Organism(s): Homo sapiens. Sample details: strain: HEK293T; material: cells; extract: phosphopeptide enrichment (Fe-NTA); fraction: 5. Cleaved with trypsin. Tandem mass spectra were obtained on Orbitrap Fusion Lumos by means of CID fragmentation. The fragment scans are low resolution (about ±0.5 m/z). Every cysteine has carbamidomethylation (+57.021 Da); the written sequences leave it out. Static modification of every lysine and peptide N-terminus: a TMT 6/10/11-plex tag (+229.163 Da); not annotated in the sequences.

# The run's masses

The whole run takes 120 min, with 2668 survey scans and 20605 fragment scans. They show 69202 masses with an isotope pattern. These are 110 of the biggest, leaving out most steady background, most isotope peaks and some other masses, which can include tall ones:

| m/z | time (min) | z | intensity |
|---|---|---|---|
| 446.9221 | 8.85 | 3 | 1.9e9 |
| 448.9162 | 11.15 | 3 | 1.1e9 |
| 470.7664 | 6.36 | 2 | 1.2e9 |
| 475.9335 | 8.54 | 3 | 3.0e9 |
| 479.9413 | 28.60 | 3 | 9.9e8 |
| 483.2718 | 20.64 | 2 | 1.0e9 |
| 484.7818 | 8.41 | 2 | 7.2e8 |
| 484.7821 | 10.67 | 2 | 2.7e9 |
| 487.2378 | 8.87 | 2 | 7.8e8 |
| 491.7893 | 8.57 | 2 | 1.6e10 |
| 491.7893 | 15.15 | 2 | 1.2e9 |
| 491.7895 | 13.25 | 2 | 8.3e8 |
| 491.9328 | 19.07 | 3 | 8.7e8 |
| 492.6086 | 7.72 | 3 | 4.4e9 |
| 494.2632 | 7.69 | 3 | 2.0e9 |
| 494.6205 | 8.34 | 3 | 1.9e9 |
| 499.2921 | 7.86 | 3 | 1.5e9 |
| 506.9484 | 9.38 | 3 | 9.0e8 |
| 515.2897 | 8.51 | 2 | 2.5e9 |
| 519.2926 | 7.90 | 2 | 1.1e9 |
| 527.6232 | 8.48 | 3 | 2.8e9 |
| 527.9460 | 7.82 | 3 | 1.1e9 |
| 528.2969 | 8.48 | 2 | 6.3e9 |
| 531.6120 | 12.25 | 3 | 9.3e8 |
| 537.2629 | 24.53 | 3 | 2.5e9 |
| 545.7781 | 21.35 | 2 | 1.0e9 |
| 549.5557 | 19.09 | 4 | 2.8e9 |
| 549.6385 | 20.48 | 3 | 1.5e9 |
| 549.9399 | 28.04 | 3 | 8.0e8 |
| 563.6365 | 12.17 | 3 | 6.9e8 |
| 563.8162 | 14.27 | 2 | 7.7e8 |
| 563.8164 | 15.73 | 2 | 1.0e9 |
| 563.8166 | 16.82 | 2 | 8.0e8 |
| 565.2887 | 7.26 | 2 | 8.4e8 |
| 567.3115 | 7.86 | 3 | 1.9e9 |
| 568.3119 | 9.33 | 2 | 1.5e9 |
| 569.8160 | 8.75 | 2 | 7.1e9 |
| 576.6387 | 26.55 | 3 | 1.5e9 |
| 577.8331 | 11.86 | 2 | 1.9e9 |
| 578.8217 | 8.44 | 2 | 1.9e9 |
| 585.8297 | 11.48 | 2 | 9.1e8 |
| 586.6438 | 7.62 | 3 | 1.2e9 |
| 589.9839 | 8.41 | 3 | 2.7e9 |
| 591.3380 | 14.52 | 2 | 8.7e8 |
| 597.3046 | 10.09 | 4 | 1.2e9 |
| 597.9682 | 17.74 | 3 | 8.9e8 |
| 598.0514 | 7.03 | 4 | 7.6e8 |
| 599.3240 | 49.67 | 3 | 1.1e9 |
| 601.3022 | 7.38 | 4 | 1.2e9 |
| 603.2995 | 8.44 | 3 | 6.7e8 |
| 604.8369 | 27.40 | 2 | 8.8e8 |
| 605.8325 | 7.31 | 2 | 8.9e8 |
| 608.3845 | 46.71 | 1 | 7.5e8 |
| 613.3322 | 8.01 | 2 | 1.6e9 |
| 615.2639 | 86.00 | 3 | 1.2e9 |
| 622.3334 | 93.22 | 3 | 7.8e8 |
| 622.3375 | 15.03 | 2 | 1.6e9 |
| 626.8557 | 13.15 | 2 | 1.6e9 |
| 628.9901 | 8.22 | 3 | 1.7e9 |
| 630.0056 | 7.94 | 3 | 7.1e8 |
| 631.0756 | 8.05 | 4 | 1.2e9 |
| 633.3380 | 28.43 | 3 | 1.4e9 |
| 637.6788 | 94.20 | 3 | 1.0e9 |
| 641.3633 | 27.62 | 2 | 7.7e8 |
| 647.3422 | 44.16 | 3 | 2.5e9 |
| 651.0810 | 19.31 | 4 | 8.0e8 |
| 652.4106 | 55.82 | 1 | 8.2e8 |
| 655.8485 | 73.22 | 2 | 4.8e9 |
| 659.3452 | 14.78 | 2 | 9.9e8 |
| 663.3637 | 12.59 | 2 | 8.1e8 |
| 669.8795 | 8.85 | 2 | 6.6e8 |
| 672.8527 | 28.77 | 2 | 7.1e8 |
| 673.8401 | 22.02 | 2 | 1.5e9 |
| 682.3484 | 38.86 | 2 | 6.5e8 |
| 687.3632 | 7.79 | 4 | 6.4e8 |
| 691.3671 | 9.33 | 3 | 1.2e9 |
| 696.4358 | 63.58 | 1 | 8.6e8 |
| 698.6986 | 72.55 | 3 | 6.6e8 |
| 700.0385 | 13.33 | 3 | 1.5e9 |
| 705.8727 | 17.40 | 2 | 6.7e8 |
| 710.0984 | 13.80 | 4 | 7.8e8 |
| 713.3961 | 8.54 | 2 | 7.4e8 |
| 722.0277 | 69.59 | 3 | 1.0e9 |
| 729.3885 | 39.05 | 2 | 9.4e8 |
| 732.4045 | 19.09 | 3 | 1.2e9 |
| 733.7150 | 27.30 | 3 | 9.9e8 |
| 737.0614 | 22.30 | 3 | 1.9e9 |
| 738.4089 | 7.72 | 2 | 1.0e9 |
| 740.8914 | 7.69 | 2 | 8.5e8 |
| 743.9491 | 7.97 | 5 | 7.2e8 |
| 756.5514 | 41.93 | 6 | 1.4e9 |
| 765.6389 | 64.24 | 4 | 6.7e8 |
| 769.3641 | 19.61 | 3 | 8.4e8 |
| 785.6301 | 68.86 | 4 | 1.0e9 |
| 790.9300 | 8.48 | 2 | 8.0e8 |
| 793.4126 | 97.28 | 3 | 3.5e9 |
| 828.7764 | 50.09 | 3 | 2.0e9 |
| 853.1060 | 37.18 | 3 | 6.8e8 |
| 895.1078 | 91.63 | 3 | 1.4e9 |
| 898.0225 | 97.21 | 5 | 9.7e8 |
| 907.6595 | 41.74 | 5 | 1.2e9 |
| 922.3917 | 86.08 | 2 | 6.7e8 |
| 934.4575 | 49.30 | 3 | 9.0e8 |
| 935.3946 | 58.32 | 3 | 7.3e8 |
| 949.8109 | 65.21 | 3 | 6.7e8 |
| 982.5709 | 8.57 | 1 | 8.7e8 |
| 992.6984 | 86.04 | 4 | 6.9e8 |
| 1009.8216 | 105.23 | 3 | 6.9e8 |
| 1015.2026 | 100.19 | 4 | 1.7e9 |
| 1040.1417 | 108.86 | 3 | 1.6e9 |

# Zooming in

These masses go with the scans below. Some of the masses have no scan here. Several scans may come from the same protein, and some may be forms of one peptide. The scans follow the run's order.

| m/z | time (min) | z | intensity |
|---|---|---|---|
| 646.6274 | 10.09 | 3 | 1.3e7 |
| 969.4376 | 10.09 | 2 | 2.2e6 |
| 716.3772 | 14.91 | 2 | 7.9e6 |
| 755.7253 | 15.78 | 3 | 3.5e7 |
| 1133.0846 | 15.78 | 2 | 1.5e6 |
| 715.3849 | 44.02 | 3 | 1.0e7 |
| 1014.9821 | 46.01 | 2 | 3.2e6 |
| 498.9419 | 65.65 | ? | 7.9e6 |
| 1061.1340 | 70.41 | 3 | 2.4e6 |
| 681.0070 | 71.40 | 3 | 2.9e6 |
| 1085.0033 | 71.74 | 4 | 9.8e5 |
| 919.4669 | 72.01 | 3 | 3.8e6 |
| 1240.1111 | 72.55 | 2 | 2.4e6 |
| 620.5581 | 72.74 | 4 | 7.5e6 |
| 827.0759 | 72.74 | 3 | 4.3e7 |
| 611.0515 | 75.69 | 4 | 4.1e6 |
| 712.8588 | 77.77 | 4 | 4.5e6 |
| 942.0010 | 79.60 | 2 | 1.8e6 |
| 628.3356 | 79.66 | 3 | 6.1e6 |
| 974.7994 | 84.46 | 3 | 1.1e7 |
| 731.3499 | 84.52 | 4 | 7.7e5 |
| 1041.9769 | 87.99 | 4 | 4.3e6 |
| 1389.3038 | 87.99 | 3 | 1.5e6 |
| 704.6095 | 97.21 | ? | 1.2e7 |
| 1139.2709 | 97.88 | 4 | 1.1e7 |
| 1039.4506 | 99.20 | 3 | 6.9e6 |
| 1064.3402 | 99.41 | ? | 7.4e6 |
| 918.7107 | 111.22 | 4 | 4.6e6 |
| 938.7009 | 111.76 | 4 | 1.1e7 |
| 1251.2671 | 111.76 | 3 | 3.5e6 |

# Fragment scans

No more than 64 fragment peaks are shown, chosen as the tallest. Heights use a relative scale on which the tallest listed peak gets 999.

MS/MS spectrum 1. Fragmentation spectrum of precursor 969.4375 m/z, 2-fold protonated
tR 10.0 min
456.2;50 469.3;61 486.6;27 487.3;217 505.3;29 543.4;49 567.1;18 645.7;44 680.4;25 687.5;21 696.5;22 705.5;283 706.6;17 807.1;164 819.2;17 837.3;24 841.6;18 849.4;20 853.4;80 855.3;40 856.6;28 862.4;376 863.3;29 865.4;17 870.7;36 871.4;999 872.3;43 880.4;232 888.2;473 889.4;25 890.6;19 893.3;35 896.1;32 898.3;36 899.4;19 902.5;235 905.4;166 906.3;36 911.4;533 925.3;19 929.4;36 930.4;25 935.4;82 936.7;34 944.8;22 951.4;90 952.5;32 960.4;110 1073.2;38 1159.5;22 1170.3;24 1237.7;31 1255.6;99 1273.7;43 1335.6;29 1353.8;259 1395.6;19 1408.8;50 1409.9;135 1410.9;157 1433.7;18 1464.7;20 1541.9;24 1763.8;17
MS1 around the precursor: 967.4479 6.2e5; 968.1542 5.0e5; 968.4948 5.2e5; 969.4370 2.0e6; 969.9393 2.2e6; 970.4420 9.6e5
Assignment: TSS(ph)PPSS(ph)PQHSPALR
Est. probability: 75%
Lower-ranked matches: TSS(ph)PPS(ph)SPQHSPALR [10%]
The peaks do not settle the modification site.
Protein: PR domain zinc finger protein 2 (PRDM2, Q13029)
Peak annotations (first sequence): [(456.2, "y4"), (543.4, "y5"), (680.4, "y6"), (905.4, "y8"), (1159.5, "y10"), (1353.8, "y12"), (1395.6, "b10"), (1763.8, "b14"), (1255.6, "y12-H3PO4"), (1335.6, "y12-H2O"), (487.3, "b3-H3PO4"), (849.4, "b6-NH3"), (935.4, "b7-H3PO4"), (1464.7, "b11-H2O"), (960.4, "parent-H2O++"), (906.3, "y8 iso1")]

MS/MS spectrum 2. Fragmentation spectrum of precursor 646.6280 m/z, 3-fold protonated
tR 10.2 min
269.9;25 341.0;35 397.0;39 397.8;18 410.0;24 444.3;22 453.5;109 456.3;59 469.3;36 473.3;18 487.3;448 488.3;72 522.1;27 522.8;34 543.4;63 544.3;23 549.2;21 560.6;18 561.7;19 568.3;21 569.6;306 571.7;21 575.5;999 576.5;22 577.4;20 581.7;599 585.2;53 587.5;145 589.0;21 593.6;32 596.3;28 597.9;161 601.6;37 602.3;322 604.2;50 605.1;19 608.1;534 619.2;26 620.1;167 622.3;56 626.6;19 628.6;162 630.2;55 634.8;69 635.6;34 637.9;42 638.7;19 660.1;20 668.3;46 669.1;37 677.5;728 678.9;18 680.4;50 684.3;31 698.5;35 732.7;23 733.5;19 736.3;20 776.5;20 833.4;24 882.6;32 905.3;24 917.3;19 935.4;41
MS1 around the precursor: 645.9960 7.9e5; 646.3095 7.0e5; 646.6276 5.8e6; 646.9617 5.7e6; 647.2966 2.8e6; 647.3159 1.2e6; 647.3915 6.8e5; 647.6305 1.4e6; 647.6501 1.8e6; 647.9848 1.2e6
Assignment: TSS(ph)PPSS(ph)PQHSPALR
Est. probability: 40%
Lower-ranked matches: T(ph)SSPPSS(ph)PQHSPALR [15%]; TS(ph)SPPSS(ph)PQHSPALR [15%]; TSSPPS(ph)S(ph)PQHSPALR [10%]
The peaks do not settle the modification site.
Protein: PR domain zinc finger protein 2 (PRDM2, Q13029)
Peak annotations (first sequence): [(456.3, "y4"), (543.4, "y5"), (680.4, "y6"), (453.5, "y8++"), (677.5, "y12++"), (585.2, "b3"), (698.5, "b10++"), (882.6, "b14++"), (620.1, "y11-H2O++"), (487.3, "b3-H3PO4"), (935.4, "b7-H3PO4"), (833.4, "b14-H3PO4++"), (628.6, "y12-H3PO4++ or y11++"), (488.3, "b3-H3PO4 iso1"), (544.3, "y5 iso1")]

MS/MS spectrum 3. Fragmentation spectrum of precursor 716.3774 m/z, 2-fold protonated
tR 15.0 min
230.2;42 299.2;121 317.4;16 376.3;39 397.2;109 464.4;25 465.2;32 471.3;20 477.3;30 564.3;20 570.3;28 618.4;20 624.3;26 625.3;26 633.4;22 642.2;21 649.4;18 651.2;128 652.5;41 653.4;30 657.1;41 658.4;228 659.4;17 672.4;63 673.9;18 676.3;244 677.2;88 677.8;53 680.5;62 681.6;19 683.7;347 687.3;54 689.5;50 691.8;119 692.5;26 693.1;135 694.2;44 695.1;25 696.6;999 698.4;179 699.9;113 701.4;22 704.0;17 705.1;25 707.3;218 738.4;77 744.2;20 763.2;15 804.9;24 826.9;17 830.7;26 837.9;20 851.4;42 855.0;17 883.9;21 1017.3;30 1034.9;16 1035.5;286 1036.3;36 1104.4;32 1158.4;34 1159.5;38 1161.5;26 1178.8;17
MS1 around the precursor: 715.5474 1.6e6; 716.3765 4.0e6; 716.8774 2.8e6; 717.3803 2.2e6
Assignment: S(ph)PSLSSSTK
Est. probability: 99%
Protein: Zinc finger protein 37 homolog (ZFP37, Q9Y6Q3)
Peak annotations: [(376.3, "y1"), (477.3, "y2"), (564.3, "y3"), (651.2, "y4"), (738.4, "y5"), (851.4, "y6"), (1035.5, "y8"), (397.2, "b1"), (633.4, "y4-H2O"), (676.3, "b4-H2O"), (763.2, "b5-H2O"), (707.3, "parent-H2O++"), (677.2, "b4-H2O iso1"), (1036.3, "y8 iso1")]

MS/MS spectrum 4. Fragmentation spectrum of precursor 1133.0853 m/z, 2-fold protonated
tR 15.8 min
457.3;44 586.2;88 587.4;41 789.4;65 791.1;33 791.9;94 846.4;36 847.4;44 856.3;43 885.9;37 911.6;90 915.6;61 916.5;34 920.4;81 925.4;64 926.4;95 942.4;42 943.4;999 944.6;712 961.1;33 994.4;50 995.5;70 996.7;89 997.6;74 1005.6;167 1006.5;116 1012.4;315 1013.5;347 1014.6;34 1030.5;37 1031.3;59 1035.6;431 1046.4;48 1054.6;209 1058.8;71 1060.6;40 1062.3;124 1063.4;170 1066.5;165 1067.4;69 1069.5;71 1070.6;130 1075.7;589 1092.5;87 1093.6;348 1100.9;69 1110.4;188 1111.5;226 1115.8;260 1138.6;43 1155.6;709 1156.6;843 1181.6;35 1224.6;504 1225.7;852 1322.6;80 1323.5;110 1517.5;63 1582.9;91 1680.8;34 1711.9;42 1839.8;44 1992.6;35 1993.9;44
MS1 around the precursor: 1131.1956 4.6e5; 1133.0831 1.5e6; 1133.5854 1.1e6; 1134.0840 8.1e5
Assignment: VQEKPDS(ph)PGGSTQIQR
Est. probability: 90%
Lower-ranked matches: VQEKPDSPGGS(ph)TQIQR [5%]
The peaks do not settle the modification site.
Protein: Unconventional myosin-IXb (MYO9B, Q13459)
Peak annotations (first sequence): [(789.4, "y7"), (846.4, "y8"), (943.4, "y9"), (1110.4, "y10"), (457.3, "b2"), (586.2, "b3"), (1155.6, "b6"), (1322.6, "b7"), (1012.4, "y10-H3PO4"), (1092.5, "y10-H2O"), (791.9, "y13-H3PO4++"), (1138.6, "b6-NH3"), (1224.6, "b7-H3PO4"), (915.6, "a4"), (926.4, "y9-NH3 or b4-NH3"), (587.4, "b3 iso1"), (944.6, "y9 iso1")]

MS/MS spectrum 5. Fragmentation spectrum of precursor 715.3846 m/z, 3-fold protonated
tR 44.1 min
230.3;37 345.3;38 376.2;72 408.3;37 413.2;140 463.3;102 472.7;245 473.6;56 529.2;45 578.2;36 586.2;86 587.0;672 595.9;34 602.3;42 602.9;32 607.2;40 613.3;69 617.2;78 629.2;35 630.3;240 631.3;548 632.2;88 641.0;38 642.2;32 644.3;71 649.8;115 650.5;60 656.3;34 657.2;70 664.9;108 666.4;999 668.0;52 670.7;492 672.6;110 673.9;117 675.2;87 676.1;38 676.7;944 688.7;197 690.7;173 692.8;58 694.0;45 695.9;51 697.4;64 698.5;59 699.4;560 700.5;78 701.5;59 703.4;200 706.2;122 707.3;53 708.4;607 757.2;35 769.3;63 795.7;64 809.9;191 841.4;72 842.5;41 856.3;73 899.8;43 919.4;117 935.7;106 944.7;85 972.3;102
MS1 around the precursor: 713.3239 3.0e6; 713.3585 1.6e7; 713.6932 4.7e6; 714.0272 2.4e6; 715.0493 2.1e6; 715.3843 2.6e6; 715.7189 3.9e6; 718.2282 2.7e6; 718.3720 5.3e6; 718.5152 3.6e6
Assignment: DKIELDSSS(ph)PASK
Est. probability: 98%
Protein: Cyclin-dependent kinase 2-interacting protein (CINP, Q9BW66)
Peak annotations: [(376.2, "y1"), (463.3, "y2"), (631.3, "y4"), (972.3, "y7"), (345.3, "b1"), (944.7, "b4"), (472.7, "b4++"), (587.0, "b6++"), (630.3, "b7++"), (673.9, "b8++"), (841.4, "b11++"), (708.4, "b9-H3PO4++"), (632.2, "y4 iso1")]

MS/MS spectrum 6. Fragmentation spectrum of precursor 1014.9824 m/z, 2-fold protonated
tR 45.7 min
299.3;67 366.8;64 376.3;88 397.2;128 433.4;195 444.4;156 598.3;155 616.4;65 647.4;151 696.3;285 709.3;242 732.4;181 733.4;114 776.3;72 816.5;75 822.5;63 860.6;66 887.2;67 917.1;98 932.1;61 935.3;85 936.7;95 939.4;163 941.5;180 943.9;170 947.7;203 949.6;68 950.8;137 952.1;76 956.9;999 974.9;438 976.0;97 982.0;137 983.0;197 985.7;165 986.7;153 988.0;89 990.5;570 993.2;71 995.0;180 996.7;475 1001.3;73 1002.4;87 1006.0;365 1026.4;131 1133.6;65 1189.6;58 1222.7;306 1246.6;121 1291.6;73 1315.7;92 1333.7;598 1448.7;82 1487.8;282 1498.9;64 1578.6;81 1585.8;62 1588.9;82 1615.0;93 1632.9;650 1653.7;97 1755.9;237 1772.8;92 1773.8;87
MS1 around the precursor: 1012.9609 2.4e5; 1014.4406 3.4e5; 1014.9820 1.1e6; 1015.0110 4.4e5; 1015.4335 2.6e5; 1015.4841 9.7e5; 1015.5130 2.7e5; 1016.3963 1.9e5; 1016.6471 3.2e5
Assignment: S(ph)PSDSGYSYETIGK
Est. probability: 99%
Protein: Microtubule-associated protein 1B (MAP1B, P46821)
Peak annotations: [(376.3, "y1"), (433.4, "y2"), (647.4, "y4"), (776.3, "y5"), (939.4, "y6"), (1026.4, "y7"), (1189.6, "y8"), (1246.6, "y9"), (1333.7, "y10"), (1448.7, "y11"), (1632.9, "y13"), (397.2, "b1"), (696.3, "b4"), (1653.7, "b13"), (1315.7, "y10-H2O"), (598.3, "b4-H3PO4"), (822.5, "b6-H2O"), (1498.9, "b12-H3PO4"), (1578.6, "b12-H2O"), (1006.0, "parent-H2O++")]

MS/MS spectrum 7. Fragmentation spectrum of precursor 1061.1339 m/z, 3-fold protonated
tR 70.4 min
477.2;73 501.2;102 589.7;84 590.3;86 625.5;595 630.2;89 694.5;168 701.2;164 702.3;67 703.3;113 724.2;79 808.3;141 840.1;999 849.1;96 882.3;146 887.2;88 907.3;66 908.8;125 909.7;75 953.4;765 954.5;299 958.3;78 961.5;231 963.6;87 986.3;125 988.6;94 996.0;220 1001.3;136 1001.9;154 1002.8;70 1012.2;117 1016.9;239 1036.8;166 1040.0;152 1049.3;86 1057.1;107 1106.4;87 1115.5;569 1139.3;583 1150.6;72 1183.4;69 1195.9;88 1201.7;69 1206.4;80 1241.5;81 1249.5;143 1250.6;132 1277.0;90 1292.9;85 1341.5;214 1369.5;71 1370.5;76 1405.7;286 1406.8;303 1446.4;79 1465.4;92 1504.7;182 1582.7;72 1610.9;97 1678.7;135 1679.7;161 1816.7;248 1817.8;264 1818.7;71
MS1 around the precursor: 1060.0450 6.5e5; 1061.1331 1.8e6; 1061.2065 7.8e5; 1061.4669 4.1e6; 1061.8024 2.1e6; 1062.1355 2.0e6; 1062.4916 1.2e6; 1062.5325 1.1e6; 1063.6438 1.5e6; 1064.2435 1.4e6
Assignment: QSHAASAAPQASS(ph)PPDYTM(ox)AWAEYYR
Est. probability: 85%
Lower-ranked matches: QSHAASAAPQAS(ph)SPPDYTM(ox)AWAEYYR [10%]
The peaks do not settle the modification site.
Protein: Far upstream element-binding protein 3 (FUBP3, Q96I24)
Peak annotations (first sequence): [(501.2, "y3"), (630.2, "y4"), (701.2, "y5"), (887.2, "y6"), (958.3, "y7"), (1206.4, "y9"), (1369.5, "y10"), (1678.7, "y13"), (840.1, "y13++"), (724.2, "b5"), (882.3, "b7"), (953.4, "b8"), (477.2, "b8++"), (589.7, "b10++"), (1249.5, "b11"), (625.5, "b11++"), (849.1, "b15++"), (988.6, "b17++"), (1241.5, "b21++"), (1277.0, "b22++"), (1341.5, "b23++"), (1405.7, "b13-H3PO4"), (703.3, "b13-H3PO4++"), (1582.7, "b14-H2O"), (1679.7, "b15-H2O"), (1139.3, "b20-H2O++ or b20-NH3++"), (702.3, "y5 iso1"), (954.5, "b8 iso1"), (1250.6, "b11 iso1"), (1370.5, "y10 iso1"), (1406.8, "b13-H3PO4 iso1")]

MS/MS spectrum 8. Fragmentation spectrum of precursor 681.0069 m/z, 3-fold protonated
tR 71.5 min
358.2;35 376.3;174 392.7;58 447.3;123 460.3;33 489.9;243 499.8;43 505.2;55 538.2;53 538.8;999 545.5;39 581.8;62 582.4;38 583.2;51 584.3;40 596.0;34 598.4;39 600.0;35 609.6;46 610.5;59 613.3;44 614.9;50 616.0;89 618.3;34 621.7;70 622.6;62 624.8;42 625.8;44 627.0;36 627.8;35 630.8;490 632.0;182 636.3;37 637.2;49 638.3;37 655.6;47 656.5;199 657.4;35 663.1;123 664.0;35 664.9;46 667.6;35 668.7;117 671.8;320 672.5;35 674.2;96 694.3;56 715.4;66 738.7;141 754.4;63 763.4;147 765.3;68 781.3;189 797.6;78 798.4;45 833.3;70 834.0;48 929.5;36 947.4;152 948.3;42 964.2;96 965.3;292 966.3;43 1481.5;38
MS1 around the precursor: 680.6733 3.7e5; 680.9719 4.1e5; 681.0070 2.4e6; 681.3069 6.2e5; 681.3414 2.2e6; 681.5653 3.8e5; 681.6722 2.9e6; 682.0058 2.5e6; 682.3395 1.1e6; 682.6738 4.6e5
Assignment: S(ph)PSLSPSPPS(ph)PLEK
Est. probability: 65%
Lower-ranked matches: SPS(ph)LSPSPPS(ph)PLEK [30%]
The peaks do not settle the modification site.
Protein: Microtubule-associated protein 1B (MAP1B, P46821)
Peak annotations (first sequence): [(376.3, "y1"), (505.2, "y2"), (618.3, "y3"), (715.4, "y4"), (538.8, "y7++"), (630.8, "y9++"), (674.2, "y10++"), (694.3, "b4"), (781.3, "b5"), (965.3, "b7"), (833.3, "b13++"), (392.7, "y5-H3PO4++"), (489.9, "y7-H3PO4++"), (581.8, "y9-H3PO4++"), (763.4, "b5-H2O"), (947.4, "b7-H2O"), (614.9, "b10-H3PO4++"), (663.1, "b11-H3PO4++"), (948.3, "b7-H2O iso1"), (966.3, "b7 iso1")]

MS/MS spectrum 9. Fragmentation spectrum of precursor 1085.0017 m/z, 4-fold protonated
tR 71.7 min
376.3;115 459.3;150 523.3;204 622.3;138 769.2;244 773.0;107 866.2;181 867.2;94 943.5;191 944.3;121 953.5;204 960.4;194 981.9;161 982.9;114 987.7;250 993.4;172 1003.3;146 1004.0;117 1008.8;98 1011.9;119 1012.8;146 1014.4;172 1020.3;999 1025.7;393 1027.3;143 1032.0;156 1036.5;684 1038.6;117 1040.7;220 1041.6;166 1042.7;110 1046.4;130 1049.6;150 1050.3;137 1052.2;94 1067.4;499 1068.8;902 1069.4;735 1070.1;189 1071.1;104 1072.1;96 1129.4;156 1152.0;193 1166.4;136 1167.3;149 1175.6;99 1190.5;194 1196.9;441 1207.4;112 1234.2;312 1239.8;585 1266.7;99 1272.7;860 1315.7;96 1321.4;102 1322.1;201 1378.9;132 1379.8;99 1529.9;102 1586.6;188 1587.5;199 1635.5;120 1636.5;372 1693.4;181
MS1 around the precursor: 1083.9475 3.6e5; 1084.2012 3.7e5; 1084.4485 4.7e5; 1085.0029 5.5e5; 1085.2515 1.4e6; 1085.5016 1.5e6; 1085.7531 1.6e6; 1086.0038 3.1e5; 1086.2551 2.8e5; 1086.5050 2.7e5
Assignment: RTSDPSAAVNHVSSTTS(ph)LGENYEDDDLVNSDEVM(ox)K
Est. probability: 20%
Lower-ranked matches: RTSDPSAAVNHVSS(ph)TTSLGENYEDDDLVNSDEVM(ox)K [20%]; RTSDPSAAVNHVS(ph)STTSLGENYEDDDLVNSDEVM(ox)K [15%]; RTSDPSAAVNHVSSTT(ph)SLGENYEDDDLVNSDEVM(ox)K [10%]
The peaks do not settle the modification site.
Protein: Atlastin-2 (ATL2, Q8NHH9), if the peptide is right
Peak annotations (first sequence): [(376.3, "y1"), (523.3, "y2"), (622.3, "y3"), (866.2, "y5"), (953.5, "y6"), (1067.4, "y7"), (1166.4, "y8"), (981.9, "b25+++"), (1529.9, "b26++"), (1020.3, "b26+++"), (1272.7, "b33+++"), (1321.4, "b34+++"), (1011.9, "b18-H3PO4++"), (1040.7, "b19-H3PO4++"), (459.3, "a2"), (1586.6, "b28-H3PO4++ or b27++"), (867.2, "y5 iso1")]

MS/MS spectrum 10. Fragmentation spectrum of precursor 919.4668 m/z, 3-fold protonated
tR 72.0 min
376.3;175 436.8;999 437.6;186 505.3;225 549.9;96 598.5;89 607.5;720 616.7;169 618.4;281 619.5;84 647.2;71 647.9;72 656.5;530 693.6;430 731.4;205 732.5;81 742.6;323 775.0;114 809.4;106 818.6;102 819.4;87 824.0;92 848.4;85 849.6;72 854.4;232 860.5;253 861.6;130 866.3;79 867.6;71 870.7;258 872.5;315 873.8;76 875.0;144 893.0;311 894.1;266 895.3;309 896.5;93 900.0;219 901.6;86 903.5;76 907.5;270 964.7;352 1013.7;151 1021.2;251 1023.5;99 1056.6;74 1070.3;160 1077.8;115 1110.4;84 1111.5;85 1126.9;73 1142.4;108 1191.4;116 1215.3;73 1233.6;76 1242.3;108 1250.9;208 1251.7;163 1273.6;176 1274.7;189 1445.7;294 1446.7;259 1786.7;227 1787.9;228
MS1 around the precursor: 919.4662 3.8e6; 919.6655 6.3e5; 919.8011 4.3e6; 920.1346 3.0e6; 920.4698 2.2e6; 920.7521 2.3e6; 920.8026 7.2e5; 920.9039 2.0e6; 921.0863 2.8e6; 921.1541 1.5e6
Assignment: TTKT(ph)PEDGDYSYEIIEK
Est. probability: 80%
Lower-ranked matches: T(ph)TKTPEDGDYSYEIIEK [15%]; TT(ph)KTPEDGDYSYEIIEK [5%]
The peaks do not settle the modification site.
Protein: Microtubule-associated protein 1B (MAP1B, P46821)
Peak annotations (first sequence): [(376.3, "y1"), (505.3, "y2"), (618.4, "y3"), (731.4, "y4"), (860.5, "y5"), (1023.5, "y6"), (1110.4, "y7"), (1273.6, "y8"), (1445.7, "y10"), (1786.7, "y13"), (809.4, "y16+++"), (656.5, "b7++"), (742.6, "b9++"), (824.0, "b10++"), (1013.7, "b13++"), (1070.3, "b14++"), (1126.9, "b15++"), (1191.4, "b16++"), (872.5, "b4-H3PO4"), (436.8, "b4-H3PO4++"), (549.9, "b6-H3PO4++"), (607.5, "b7-H3PO4++"), (693.6, "b9-H3PO4++"), (775.0, "b10-H3PO4++"), (818.6, "b11-H3PO4++"), (900.0, "b12-H3PO4++"), (964.7, "b13-H3PO4++"), (1021.2, "b14-H3PO4++"), (1077.8, "b15-H3PO4++"), (619.5, "y3 iso1"), (732.5, "y4 iso1"), (861.6, "y5 iso1"), (1446.7, "y10 iso1"), (1787.9, "y13 iso1")]

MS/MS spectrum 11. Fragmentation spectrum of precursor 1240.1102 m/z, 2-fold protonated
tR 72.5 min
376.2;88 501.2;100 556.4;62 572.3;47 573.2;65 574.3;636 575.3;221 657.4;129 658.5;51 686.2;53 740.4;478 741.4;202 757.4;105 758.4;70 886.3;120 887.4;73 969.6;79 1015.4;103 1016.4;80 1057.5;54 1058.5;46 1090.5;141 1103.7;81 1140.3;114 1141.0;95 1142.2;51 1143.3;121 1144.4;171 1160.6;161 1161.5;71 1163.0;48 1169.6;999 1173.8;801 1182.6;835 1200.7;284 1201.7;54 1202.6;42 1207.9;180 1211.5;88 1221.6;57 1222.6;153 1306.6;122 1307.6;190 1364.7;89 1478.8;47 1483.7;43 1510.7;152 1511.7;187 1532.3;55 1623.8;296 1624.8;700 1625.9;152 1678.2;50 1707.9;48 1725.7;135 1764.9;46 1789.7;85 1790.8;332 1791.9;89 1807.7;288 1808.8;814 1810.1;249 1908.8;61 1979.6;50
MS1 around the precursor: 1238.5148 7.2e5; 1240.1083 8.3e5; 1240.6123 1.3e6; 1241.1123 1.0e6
Assignment: AAEAGGAEEQYGFLTT(ph)PTK
Est. probability: 90%
Lower-ranked matches: AAEAGGAEEQYGFLT(ph)TPTK [5%]
The peaks do not settle the modification site.
Protein: Microtubule-associated protein 1B (MAP1B, P46821)
Peak annotations (first sequence): [(376.2, "y1"), (574.3, "y3"), (969.6, "y6"), (1173.8, "y8"), (1090.5, "y18++"), (501.2, "b3"), (572.3, "b4"), (686.2, "b6"), (757.4, "b7"), (886.3, "b8"), (1015.4, "b9"), (1306.6, "b11"), (1510.7, "b13"), (1623.8, "b14"), (556.4, "y3-H2O"), (657.4, "y4-H3PO4"), (1624.8, "y12-H3PO4"), (1810.1, "y15-H3PO4"), (1707.9, "b15-NH3"), (1807.7, "b16-H3PO4"), (575.3, "y3 iso1"), (887.4, "b8 iso1"), (1016.4, "b9 iso1"), (1625.9, "y12-H3PO4 iso1")]

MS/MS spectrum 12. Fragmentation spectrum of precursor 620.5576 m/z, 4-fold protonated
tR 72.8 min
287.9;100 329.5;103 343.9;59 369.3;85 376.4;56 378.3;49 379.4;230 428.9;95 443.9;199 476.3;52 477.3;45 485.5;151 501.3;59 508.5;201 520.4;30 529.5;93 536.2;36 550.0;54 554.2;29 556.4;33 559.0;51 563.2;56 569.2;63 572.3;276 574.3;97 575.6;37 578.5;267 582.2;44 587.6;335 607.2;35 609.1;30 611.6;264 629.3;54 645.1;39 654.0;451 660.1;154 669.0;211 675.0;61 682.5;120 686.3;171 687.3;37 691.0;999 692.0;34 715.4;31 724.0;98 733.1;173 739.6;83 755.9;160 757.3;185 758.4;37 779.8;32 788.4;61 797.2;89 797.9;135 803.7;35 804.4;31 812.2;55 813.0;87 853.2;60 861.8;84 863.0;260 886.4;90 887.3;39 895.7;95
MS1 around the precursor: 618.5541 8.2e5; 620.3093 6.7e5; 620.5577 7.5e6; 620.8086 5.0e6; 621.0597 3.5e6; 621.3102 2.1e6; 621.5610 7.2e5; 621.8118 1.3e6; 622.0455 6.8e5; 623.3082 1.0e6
Same neutral mass as scan 11, in a different charge state and at about the same time. Recurring here: scan 11's b3, b6, b7, b8 and y3.
Assignment: AAEAGGAEEQYGFLTT(ph)PTK
Est. probability: 95%
Protein: Microtubule-associated protein 1B (MAP1B, P46821)
Peak annotations: [(574.3, "y3"), (287.9, "y3++"), (428.9, "y5++"), (587.6, "y8++"), (669.0, "y9++"), (733.1, "y10++"), (861.8, "y12++"), (501.3, "b3"), (629.3, "b5"), (686.3, "b6"), (757.3, "b7"), (886.4, "b8"), (508.5, "b9++"), (654.0, "b11++"), (682.5, "b12++"), (755.9, "b13++"), (863.0, "b15++"), (556.4, "y3-H2O"), (554.2, "b4-H2O"), (572.3, "b4 or b10++"), (687.3, "b6 iso1"), (887.3, "b8 iso1")]

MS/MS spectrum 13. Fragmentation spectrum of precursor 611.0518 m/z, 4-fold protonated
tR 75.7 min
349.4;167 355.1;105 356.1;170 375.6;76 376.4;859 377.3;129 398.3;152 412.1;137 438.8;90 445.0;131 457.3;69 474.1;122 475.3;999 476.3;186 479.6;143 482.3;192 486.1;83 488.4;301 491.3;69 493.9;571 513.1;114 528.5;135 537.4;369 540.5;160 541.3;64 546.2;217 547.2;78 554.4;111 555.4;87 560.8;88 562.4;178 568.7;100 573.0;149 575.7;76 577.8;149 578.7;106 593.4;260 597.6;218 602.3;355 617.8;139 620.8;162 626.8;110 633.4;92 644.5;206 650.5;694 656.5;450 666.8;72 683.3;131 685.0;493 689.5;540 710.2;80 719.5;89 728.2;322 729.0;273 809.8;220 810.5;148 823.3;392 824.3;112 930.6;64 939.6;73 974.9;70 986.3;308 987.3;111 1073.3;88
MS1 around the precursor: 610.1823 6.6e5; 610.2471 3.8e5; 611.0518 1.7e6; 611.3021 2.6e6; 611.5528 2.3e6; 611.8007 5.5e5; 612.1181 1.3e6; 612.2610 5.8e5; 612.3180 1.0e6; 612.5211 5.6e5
Assignment: ESS(ph)PLYSPTFSDSTSAVK
Est. probability: 70%
Lower-ranked matches: ES(ph)SPLYSPTFSDSTSAVK [20%]
The peaks do not settle the modification site.
Protein: Microtubule-associated protein 1B (MAP1B, P46821)
Peak annotations (first sequence): [(376.4, "y1"), (475.3, "y2"), (546.2, "y3"), (633.4, "y4"), (685.0, "y11++"), (728.2, "y12++"), (809.8, "y13++"), (710.2, "b4"), (823.3, "b5"), (986.3, "b6"), (1073.3, "b7"), (457.3, "y2-H2O"), (974.9, "b16-H2O++"), (377.3, "y1 iso1"), (476.3, "y2 iso1"), (547.2, "y3 iso1"), (824.3, "b5 iso1"), (987.3, "b6 iso1")]

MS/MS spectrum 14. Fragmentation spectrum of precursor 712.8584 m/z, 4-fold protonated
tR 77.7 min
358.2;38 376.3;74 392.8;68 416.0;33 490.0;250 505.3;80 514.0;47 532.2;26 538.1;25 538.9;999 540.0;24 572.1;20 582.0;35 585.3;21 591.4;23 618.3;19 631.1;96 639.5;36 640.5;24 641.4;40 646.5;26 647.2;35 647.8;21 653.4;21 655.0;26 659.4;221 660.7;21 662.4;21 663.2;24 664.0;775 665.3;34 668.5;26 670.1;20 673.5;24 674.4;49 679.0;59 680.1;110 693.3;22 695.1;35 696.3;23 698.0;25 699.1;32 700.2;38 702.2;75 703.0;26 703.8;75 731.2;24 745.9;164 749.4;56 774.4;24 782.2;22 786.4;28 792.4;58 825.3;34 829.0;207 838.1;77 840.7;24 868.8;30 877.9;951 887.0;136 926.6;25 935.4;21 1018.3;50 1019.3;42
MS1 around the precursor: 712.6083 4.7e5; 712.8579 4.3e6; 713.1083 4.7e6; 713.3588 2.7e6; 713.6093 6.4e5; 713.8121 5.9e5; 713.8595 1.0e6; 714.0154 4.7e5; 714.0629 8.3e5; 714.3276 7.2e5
Assignment: VSPSKS(ph)PSLS(ph)PSPPS(ph)PLEK
Est. probability: 40%
Lower-ranked matches: VS(ph)PSKSPSLS(ph)PSPPS(ph)PLEK [10%]; VS(ph)PSKS(ph)PSLSPSPPS(ph)PLEK [10%]; VSPSKS(ph)PS(ph)LSPSPPS(ph)PLEK [10%]
The peaks do not settle the modification site.
Protein: Microtubule-associated protein 1B (MAP1B, P46821), if the peptide is right
Peak annotations (first sequence): [(376.3, "y1"), (505.3, "y2"), (618.3, "y3"), (538.9, "y7++"), (631.1, "y9++"), (887.0, "b12++"), (490.0, "y7-H3PO4++"), (662.4, "b9-H3PO4++"), (745.9, "b10-H3PO4++"), (838.1, "b12-H3PO4++"), (877.9, "b12-H2O++")]

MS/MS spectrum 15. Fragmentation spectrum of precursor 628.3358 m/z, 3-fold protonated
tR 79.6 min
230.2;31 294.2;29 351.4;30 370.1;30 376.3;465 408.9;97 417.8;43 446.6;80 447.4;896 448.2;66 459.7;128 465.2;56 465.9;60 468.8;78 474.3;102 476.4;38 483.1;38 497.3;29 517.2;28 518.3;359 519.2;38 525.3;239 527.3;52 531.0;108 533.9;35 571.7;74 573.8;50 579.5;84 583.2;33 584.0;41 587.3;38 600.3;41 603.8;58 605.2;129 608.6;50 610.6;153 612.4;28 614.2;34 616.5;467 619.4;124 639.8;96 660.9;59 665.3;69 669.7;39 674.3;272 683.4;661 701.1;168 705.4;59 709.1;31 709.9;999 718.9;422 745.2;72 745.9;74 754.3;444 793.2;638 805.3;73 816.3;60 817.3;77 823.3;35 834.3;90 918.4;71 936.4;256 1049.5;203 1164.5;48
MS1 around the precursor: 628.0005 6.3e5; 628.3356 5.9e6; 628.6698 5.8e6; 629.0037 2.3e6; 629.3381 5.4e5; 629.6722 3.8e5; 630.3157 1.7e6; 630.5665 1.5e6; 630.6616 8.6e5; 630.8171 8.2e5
Assignment: DLS(ph)PTLIDNSAAK
Est. probability: 99%
Protein: CTTNBP2 N-terminal-like protein (CTTNBP2NL, Q9P2B4)
Peak annotations: [(376.3, "y1"), (447.4, "y2"), (518.3, "y3"), (605.2, "y4"), (834.3, "y6"), (417.8, "y6++"), (474.3, "y7++"), (531.0, "y8++"), (823.3, "b5"), (936.4, "b6"), (468.8, "b6++"), (1049.5, "b7"), (525.3, "b7++"), (1164.5, "b8"), (639.8, "b9++"), (683.4, "b10++"), (718.9, "b11++"), (754.3, "b12++"), (587.3, "y4-H2O"), (408.9, "y6-H2O++"), (527.3, "b3-H3PO4"), (805.3, "b5-H2O"), (459.7, "b6-H2O++"), (476.4, "b7-H3PO4++"), (533.9, "b8-H3PO4++"), (674.3, "b10-H2O++"), (709.9, "b11-H2O++"), (448.2, "y2 iso1"), (519.2, "y3 iso1")]

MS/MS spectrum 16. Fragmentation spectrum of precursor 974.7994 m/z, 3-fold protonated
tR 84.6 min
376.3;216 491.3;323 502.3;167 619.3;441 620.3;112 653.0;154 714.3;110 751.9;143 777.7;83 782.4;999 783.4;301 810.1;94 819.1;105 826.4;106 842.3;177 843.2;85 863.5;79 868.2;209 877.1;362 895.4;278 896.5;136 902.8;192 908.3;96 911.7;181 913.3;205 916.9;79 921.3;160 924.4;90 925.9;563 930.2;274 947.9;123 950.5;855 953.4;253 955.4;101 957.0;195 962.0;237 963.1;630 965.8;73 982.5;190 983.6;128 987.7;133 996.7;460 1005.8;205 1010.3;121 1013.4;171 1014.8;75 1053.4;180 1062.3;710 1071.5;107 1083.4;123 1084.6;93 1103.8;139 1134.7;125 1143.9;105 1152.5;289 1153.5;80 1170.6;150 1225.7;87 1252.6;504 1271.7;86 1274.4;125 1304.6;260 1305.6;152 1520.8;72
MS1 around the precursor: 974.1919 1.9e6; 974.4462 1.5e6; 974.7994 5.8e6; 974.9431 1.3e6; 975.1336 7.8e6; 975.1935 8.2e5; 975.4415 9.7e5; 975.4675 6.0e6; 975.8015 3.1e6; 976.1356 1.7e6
Assignment: QGSPDQVS(ph)PVSEMTSTSLYQDK
Est. probability: 98%
Protein: Microtubule-associated protein 1B (MAP1B, P46821)
Peak annotations: [(376.3, "y1"), (491.3, "y2"), (619.3, "y3"), (782.4, "y4"), (895.4, "y5"), (982.5, "y6"), (1170.6, "y8"), (1271.7, "y9"), (810.1, "y12++"), (908.3, "y14++"), (502.3, "b3"), (714.3, "b5"), (842.3, "b6"), (1304.6, "b10"), (1520.8, "b12"), (826.4, "b13++"), (877.1, "b14++"), (1014.8, "b17++"), (751.9, "b12-H2O++"), (777.7, "b13-H3PO4++"), (962.0, "b16-H2O++"), (965.8, "b17-H3PO4++"), (1103.8, "b19-H3PO4++"), (1152.5, "b19++ or y8-H2O"), (620.3, "y3 iso1"), (783.4, "y4 iso1"), (843.2, "b6 iso1"), (896.5, "y5 iso1"), (983.6, "y6 iso1"), (1305.6, "b10 iso1")]

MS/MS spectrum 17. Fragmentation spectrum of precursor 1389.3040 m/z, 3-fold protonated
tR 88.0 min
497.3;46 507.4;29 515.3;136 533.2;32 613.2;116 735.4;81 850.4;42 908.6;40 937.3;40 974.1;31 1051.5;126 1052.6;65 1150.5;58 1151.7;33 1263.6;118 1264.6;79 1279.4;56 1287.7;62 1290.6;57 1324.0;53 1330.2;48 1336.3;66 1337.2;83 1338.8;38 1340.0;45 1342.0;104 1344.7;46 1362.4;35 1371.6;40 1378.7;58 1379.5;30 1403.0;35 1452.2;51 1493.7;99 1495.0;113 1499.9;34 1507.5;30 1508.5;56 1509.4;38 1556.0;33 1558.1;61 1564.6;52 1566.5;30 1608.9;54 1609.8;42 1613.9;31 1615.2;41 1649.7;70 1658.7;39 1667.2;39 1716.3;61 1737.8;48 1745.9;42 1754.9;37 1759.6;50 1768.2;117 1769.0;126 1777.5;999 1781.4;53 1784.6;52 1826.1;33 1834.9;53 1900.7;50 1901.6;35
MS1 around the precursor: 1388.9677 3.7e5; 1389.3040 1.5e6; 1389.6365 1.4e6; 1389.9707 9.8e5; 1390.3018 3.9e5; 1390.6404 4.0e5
Assignment: T(ph)SDPSAAVN(deam)HVSSTTSLGENYEDDDLVNSDEVMK
Est. probability: 70%
Lower-ranked matches: T(ph)SDPSAAVNHVSSTTSLGEN(deam)YEDDDLVNSDEVMK [15%]
Protein: Atlastin-2 (ATL2, Q8NHH9)
Peak annotations (first sequence): [(507.4, "y2"), (735.4, "y4"), (850.4, "y5"), (937.3, "y6"), (1051.5, "y7"), (1150.5, "y8"), (1263.6, "y9"), (1493.7, "y11"), (1608.9, "y12"), (1737.8, "y13"), (1900.7, "y14"), (1564.6, "y26++"), (1777.5, "y31++"), (1834.9, "y32++"), (613.2, "b3"), (1290.6, "b10"), (1337.2, "b23++"), (1452.2, "b25++"), (1508.5, "b26++"), (1558.1, "b27++"), (1615.2, "b28++"), (1658.7, "b29++"), (1716.3, "b30++"), (1768.2, "y31-H2O++"), (1769.0, "y31-NH3++"), (515.3, "b3-H3PO4"), (1371.6, "b11-H2O"), (1754.9, "b16-H3PO4"), (1403.0, "b25-H3PO4++"), (1667.2, "b30-H3PO4++"), (1781.4, "b32-H3PO4++"), (1052.6, "y7 iso1"), (1151.7, "y8 iso1"), (1264.6, "y9 iso1"), (1901.6, "y14 iso1")]

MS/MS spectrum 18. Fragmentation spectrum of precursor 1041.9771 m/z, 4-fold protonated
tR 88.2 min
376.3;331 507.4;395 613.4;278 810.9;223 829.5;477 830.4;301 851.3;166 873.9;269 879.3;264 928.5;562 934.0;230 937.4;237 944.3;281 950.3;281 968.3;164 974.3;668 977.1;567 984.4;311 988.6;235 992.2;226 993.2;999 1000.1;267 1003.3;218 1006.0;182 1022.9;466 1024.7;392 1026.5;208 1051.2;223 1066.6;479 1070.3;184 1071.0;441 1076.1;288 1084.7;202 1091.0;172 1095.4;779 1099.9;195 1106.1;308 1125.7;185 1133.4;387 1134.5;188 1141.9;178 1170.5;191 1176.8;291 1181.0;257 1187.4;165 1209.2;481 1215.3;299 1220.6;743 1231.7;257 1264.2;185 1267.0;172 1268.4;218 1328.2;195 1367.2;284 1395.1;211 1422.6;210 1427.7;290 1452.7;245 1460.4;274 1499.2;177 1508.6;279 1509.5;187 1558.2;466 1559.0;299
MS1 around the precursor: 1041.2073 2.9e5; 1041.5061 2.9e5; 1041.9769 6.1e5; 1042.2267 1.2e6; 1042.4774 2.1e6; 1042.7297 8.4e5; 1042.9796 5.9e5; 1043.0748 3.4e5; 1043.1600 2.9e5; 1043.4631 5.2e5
Assignment: TS(ph)DPSAAVNHVSSTTSLGENYEDDDLVNSDEVMK
Est. probability: 25%
Lower-ranked matches: TSDPS(ph)AAVNHVSSTTSLGENYEDDDLVNSDEVMK [20%]; TSDPSAAVNHVSSTTS(ph)LGENYEDDDLVNSDEVMK [10%]; T(ph)SDPSAAVNHVSSTTSLGENYEDDDLVNSDEVMK [10%]
The peaks do not settle the modification site.
Protein: Atlastin-2 (ATL2, Q8NHH9), if the peptide is right
Peak annotations (first sequence): [(376.3, "y1"), (507.4, "y2"), (937.4, "y6"), (613.4, "b3"), (1076.1, "b19++"), (1133.4, "b20++"), (1558.2, "b27++"), (934.0, "b17-H3PO4++"), (1508.6, "b26++ or b27-H3PO4++")]

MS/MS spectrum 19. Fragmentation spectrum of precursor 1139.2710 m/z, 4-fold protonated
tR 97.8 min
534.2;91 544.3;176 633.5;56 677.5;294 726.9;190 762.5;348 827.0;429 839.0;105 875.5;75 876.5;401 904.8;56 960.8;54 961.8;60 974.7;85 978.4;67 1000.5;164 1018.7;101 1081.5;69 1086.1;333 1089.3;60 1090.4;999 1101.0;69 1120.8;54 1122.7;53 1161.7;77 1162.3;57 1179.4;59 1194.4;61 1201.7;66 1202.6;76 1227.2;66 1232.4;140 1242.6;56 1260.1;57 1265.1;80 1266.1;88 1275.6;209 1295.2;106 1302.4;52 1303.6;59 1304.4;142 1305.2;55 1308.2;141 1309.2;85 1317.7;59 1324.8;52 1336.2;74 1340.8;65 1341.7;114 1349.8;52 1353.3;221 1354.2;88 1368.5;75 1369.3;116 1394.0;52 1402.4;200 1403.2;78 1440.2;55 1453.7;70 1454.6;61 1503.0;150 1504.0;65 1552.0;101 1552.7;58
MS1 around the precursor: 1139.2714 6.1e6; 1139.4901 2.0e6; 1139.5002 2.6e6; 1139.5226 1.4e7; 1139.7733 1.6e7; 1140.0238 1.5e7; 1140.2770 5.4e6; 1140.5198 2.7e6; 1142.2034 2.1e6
Assignment: SQVPPFDSHEVAEVGFS(ph)S(ph)NDDEDKDDDVIEVTGK
Est. probability: 99%
Protein: Helicase ARIP4 (RAD54L2, Q9Y4B4)
Peak annotations: [(534.2, "y3"), (633.5, "y4"), (762.5, "y5"), (875.5, "y6"), (974.7, "y7"), (839.0, "y11++"), (1018.7, "y14++"), (1402.4, "y20++"), (544.3, "b3"), (1000.5, "b7"), (677.5, "b10++"), (726.9, "b11++"), (827.0, "b13++"), (876.5, "b14++"), (1202.6, "b19++"), (1260.1, "b20++"), (1317.7, "b21++"), (1265.1, "b29+++"), (1324.8, "y19-H3PO4++"), (1503.0, "y23-H3PO4++"), (1232.4, "b29-H3PO4+++"), (1353.3, "y20-H3PO4++ or b10"), (1552.0, "y23++ or y24-H3PO4++")]

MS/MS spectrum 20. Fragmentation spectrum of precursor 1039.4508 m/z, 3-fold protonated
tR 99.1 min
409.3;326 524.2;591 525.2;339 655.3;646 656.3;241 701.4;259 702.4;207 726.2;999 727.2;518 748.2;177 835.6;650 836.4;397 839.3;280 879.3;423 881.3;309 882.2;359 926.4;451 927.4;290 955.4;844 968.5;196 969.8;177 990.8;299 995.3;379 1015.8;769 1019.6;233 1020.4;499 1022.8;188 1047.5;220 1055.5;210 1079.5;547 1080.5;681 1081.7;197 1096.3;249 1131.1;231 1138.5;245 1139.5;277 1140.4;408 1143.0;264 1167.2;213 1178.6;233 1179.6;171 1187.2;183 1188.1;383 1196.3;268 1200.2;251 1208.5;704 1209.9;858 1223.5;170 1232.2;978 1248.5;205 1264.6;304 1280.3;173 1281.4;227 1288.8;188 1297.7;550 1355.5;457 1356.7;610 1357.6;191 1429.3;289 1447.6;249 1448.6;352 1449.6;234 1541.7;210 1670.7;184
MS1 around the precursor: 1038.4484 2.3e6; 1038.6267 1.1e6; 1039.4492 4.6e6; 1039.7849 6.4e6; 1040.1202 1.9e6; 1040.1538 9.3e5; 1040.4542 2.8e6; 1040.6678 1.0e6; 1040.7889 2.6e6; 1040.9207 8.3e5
Assignment: SEQSSMSIEFGQES(ph)PEQSLAMDFSR
Est. probability: 95%
Protein: Microtubule-associated protein 1B (MAP1B, P46821)
Peak annotations: [(409.3, "y3"), (524.2, "y4"), (655.3, "y5"), (726.2, "y6"), (839.3, "y7"), (926.4, "y8"), (1447.6, "y12"), (881.3, "y15++"), (1019.6, "y17++"), (748.2, "b5"), (879.3, "b6"), (1079.5, "b8"), (1208.5, "b9"), (1355.5, "b10"), (835.6, "b13++"), (1096.3, "b17++"), (1139.5, "b18++"), (1196.3, "b19++"), (1022.8, "b16-H2O++"), (1187.2, "b19-H2O++"), (1248.5, "b21-H3PO4++"), (656.3, "y5 iso1"), (727.2, "y6 iso1"), (927.4, "y8 iso1")]

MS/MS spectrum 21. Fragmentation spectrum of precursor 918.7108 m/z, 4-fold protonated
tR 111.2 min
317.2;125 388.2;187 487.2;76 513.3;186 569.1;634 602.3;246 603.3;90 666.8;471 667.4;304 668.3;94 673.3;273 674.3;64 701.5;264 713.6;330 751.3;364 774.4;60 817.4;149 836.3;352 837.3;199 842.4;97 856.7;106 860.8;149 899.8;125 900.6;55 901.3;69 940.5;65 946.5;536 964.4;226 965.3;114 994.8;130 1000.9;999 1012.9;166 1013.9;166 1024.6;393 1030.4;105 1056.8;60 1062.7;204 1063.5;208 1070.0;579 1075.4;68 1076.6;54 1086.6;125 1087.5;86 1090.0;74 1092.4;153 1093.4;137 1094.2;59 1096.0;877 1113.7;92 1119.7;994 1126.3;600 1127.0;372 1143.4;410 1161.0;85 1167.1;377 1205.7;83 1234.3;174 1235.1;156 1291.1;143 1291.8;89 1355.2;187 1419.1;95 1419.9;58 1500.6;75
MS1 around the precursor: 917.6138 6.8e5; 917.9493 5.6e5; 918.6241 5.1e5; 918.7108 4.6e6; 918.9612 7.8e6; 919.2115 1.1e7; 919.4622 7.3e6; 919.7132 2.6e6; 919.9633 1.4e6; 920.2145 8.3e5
Assignment: APDPEGLARPVSPDS(ph)PEIISELQQYADVAAAR
Est. probability: 60%
Lower-ranked matches: APDPEGLARPVS(ph)PDSPEIISELQQYADVAAAR [35%]
The peaks do not settle the modification site.
Protein: Helicase ARIP4 (RAD54L2, Q9Y4B4)
Peak annotations (first sequence): [(317.2, "y3"), (388.2, "y4"), (487.2, "y5"), (602.3, "y6"), (673.3, "y7"), (836.3, "y8"), (964.4, "y9"), (1092.4, "y10"), (513.3, "b3"), (569.1, "b9++"), (666.8, "b11++"), (1012.9, "b17++"), (1070.0, "b18++"), (1126.3, "b19++"), (1234.3, "b21++"), (1291.1, "b22++"), (1419.1, "b24++"), (1500.6, "b25++"), (1075.4, "y10-NH3"), (899.8, "b15++ or b16-H3PO4++"), (1161.0, "b20-NH3++ or b20-H2O++"), (603.3, "y6 iso1"), (674.3, "y7 iso1"), (837.3, "y8 iso1"), (965.3, "y9 iso1")]

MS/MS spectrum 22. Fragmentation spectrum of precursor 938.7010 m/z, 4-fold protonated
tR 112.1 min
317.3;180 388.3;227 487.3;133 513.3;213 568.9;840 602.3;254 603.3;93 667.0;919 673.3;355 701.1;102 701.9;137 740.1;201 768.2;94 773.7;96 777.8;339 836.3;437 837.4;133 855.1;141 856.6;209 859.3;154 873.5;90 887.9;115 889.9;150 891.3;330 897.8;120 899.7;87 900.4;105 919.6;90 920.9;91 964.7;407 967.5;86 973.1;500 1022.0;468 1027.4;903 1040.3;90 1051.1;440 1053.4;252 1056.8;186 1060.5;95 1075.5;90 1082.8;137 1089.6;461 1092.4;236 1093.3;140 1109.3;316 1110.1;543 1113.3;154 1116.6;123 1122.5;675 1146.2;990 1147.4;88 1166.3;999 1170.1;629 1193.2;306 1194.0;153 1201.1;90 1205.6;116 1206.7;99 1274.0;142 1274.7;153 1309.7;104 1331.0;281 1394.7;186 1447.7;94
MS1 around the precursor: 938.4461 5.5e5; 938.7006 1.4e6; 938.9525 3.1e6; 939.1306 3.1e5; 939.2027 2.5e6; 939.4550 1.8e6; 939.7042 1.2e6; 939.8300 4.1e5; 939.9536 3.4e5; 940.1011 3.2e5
Assignment: APDPEGLARPVS(ph)PDS(ph)PEIISELQQYADVAAAR
Est. probability: 95%
Protein: Helicase ARIP4 (RAD54L2, Q9Y4B4)
Peak annotations: [(388.3, "y4"), (487.3, "y5"), (602.3, "y6"), (673.3, "y7"), (836.3, "y8"), (1092.4, "y10"), (1205.6, "y11"), (513.3, "b3"), (568.9, "b9++"), (667.0, "b11++"), (856.6, "b14++"), (1053.4, "b17++"), (1109.3, "b18++"), (1166.3, "b19++"), (1274.0, "b21++"), (1331.0, "b22++"), (1394.7, "b23++"), (1075.5, "y10-NH3"), (891.3, "b15-H3PO4++"), (1060.5, "b18-H3PO4++"), (603.3, "y6 iso1"), (837.4, "y8 iso1"), (1093.3, "y10 iso1"), (1206.7, "y11 iso1")]

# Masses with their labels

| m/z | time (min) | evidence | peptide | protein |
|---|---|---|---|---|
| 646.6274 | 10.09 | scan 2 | TSS(ph)PPSS(ph)PQHSPALR (site uncertain) | PRDM2 |
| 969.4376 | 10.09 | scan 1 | TSS(ph)PPSS(ph)PQHSPALR (site uncertain) | PRDM2 |
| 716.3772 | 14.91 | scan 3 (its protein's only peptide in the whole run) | S(ph)PSLSSSTK | ZFP37 (rests on one peptide) |
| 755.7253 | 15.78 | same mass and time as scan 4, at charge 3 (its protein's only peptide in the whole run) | VQEKPDS(ph)PGGSTQIQR (site uncertain) | MYO9B (rests on one peptide) |
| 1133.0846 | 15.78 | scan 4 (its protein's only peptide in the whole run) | VQEKPDS(ph)PGGSTQIQR (site uncertain) | MYO9B (rests on one peptide) |
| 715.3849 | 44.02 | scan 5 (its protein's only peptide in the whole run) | DKIELDSSS(ph)PASK | CINP (rests on one peptide) |
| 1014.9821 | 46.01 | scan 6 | S(ph)PSDSGYSYETIGK | MAP1B |
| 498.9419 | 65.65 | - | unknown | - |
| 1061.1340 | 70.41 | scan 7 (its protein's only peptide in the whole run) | QSHAASAAPQASS(ph)PPDYTM(ox)AWAEYYR (site uncertain) | FUBP3 (rests on one peptide) |
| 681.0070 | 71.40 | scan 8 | S(ph)PSLSPSPPS(ph)PLEK (site uncertain) | MAP1B |
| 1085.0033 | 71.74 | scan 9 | RTSDPSAAVNHVSSTTS(ph)LGENYEDDDLVNSDEVM(ox)K (only a guess) | ATL2, if the peptide is right |
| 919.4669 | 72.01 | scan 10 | TTKT(ph)PEDGDYSYEIIEK (site uncertain) | MAP1B |
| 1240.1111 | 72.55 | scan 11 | AAEAGGAEEQYGFLTT(ph)PTK (site uncertain) | MAP1B |
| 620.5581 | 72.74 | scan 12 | AAEAGGAEEQYGFLTT(ph)PTK | MAP1B |
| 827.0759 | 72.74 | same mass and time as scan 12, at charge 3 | AAEAGGAEEQYGFLTT(ph)PTK | MAP1B |
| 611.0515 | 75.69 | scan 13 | ESS(ph)PLYSPTFSDSTSAVK (site uncertain) | MAP1B |
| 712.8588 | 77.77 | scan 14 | VSPSKS(ph)PSLS(ph)PSPPS(ph)PLEK (only a guess) | MAP1B, if the peptide is right |
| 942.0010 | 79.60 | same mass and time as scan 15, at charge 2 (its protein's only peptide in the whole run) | DLS(ph)PTLIDNSAAK | CTTNBP2NL (rests on one peptide) |
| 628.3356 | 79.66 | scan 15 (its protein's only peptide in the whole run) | DLS(ph)PTLIDNSAAK | CTTNBP2NL (rests on one peptide) |
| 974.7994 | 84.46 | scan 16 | QGSPDQVS(ph)PVSEMTSTSLYQDK | MAP1B |
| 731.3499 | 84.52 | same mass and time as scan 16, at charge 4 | QGSPDQVS(ph)PVSEMTSTSLYQDK | MAP1B |
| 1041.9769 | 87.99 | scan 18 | TS(ph)DPSAAVNHVSSTTSLGENYEDDDLVNSDEVMK (only a guess) | ATL2, if the peptide is right |
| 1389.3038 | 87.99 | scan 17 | T(ph)SDPSAAVN(deam)HVSSTTSLGENYEDDDLVNSDEVMK (uncertain) | ATL2 |
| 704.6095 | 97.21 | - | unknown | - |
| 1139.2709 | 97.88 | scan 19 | SQVPPFDSHEVAEVGFS(ph)S(ph)NDDEDKDDDVIEVTGK | RAD54L2 |
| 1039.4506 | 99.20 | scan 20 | SEQSSMSIEFGQES(ph)PEQSLAMDFSR | MAP1B |
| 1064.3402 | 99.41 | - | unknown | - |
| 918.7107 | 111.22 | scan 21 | APDPEGLARPVSPDS(ph)PEIISELQQYADVAAAR (site uncertain) | RAD54L2 |
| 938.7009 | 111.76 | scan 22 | APDPEGLARPVS(ph)PDS(ph)PEIISELQQYADVAAAR | RAD54L2 |
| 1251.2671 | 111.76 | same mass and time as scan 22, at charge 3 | APDPEGLARPVS(ph)PDS(ph)PEIISELQQYADVAAAR | RAD54L2 |

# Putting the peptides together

- Scans 6, 8, 10, 11, 12, 13, 16 and 20: 7 peptides of Microtubule-associated protein 1B (MAP1B, P46821). These scans cover residues 1052-1070, 1256-1269, 1436-1457, 1640-1664, 1791-1808 and 1915-1945 of its 2468 residues. Scan 14 may belong here too.
- Scans 19, 21 and 22: 2 peptides of Helicase ARIP4 (RAD54L2, Q9Y4B4). These scans cover residues 1158-1189 and 1434-1467 of its 1467 residues.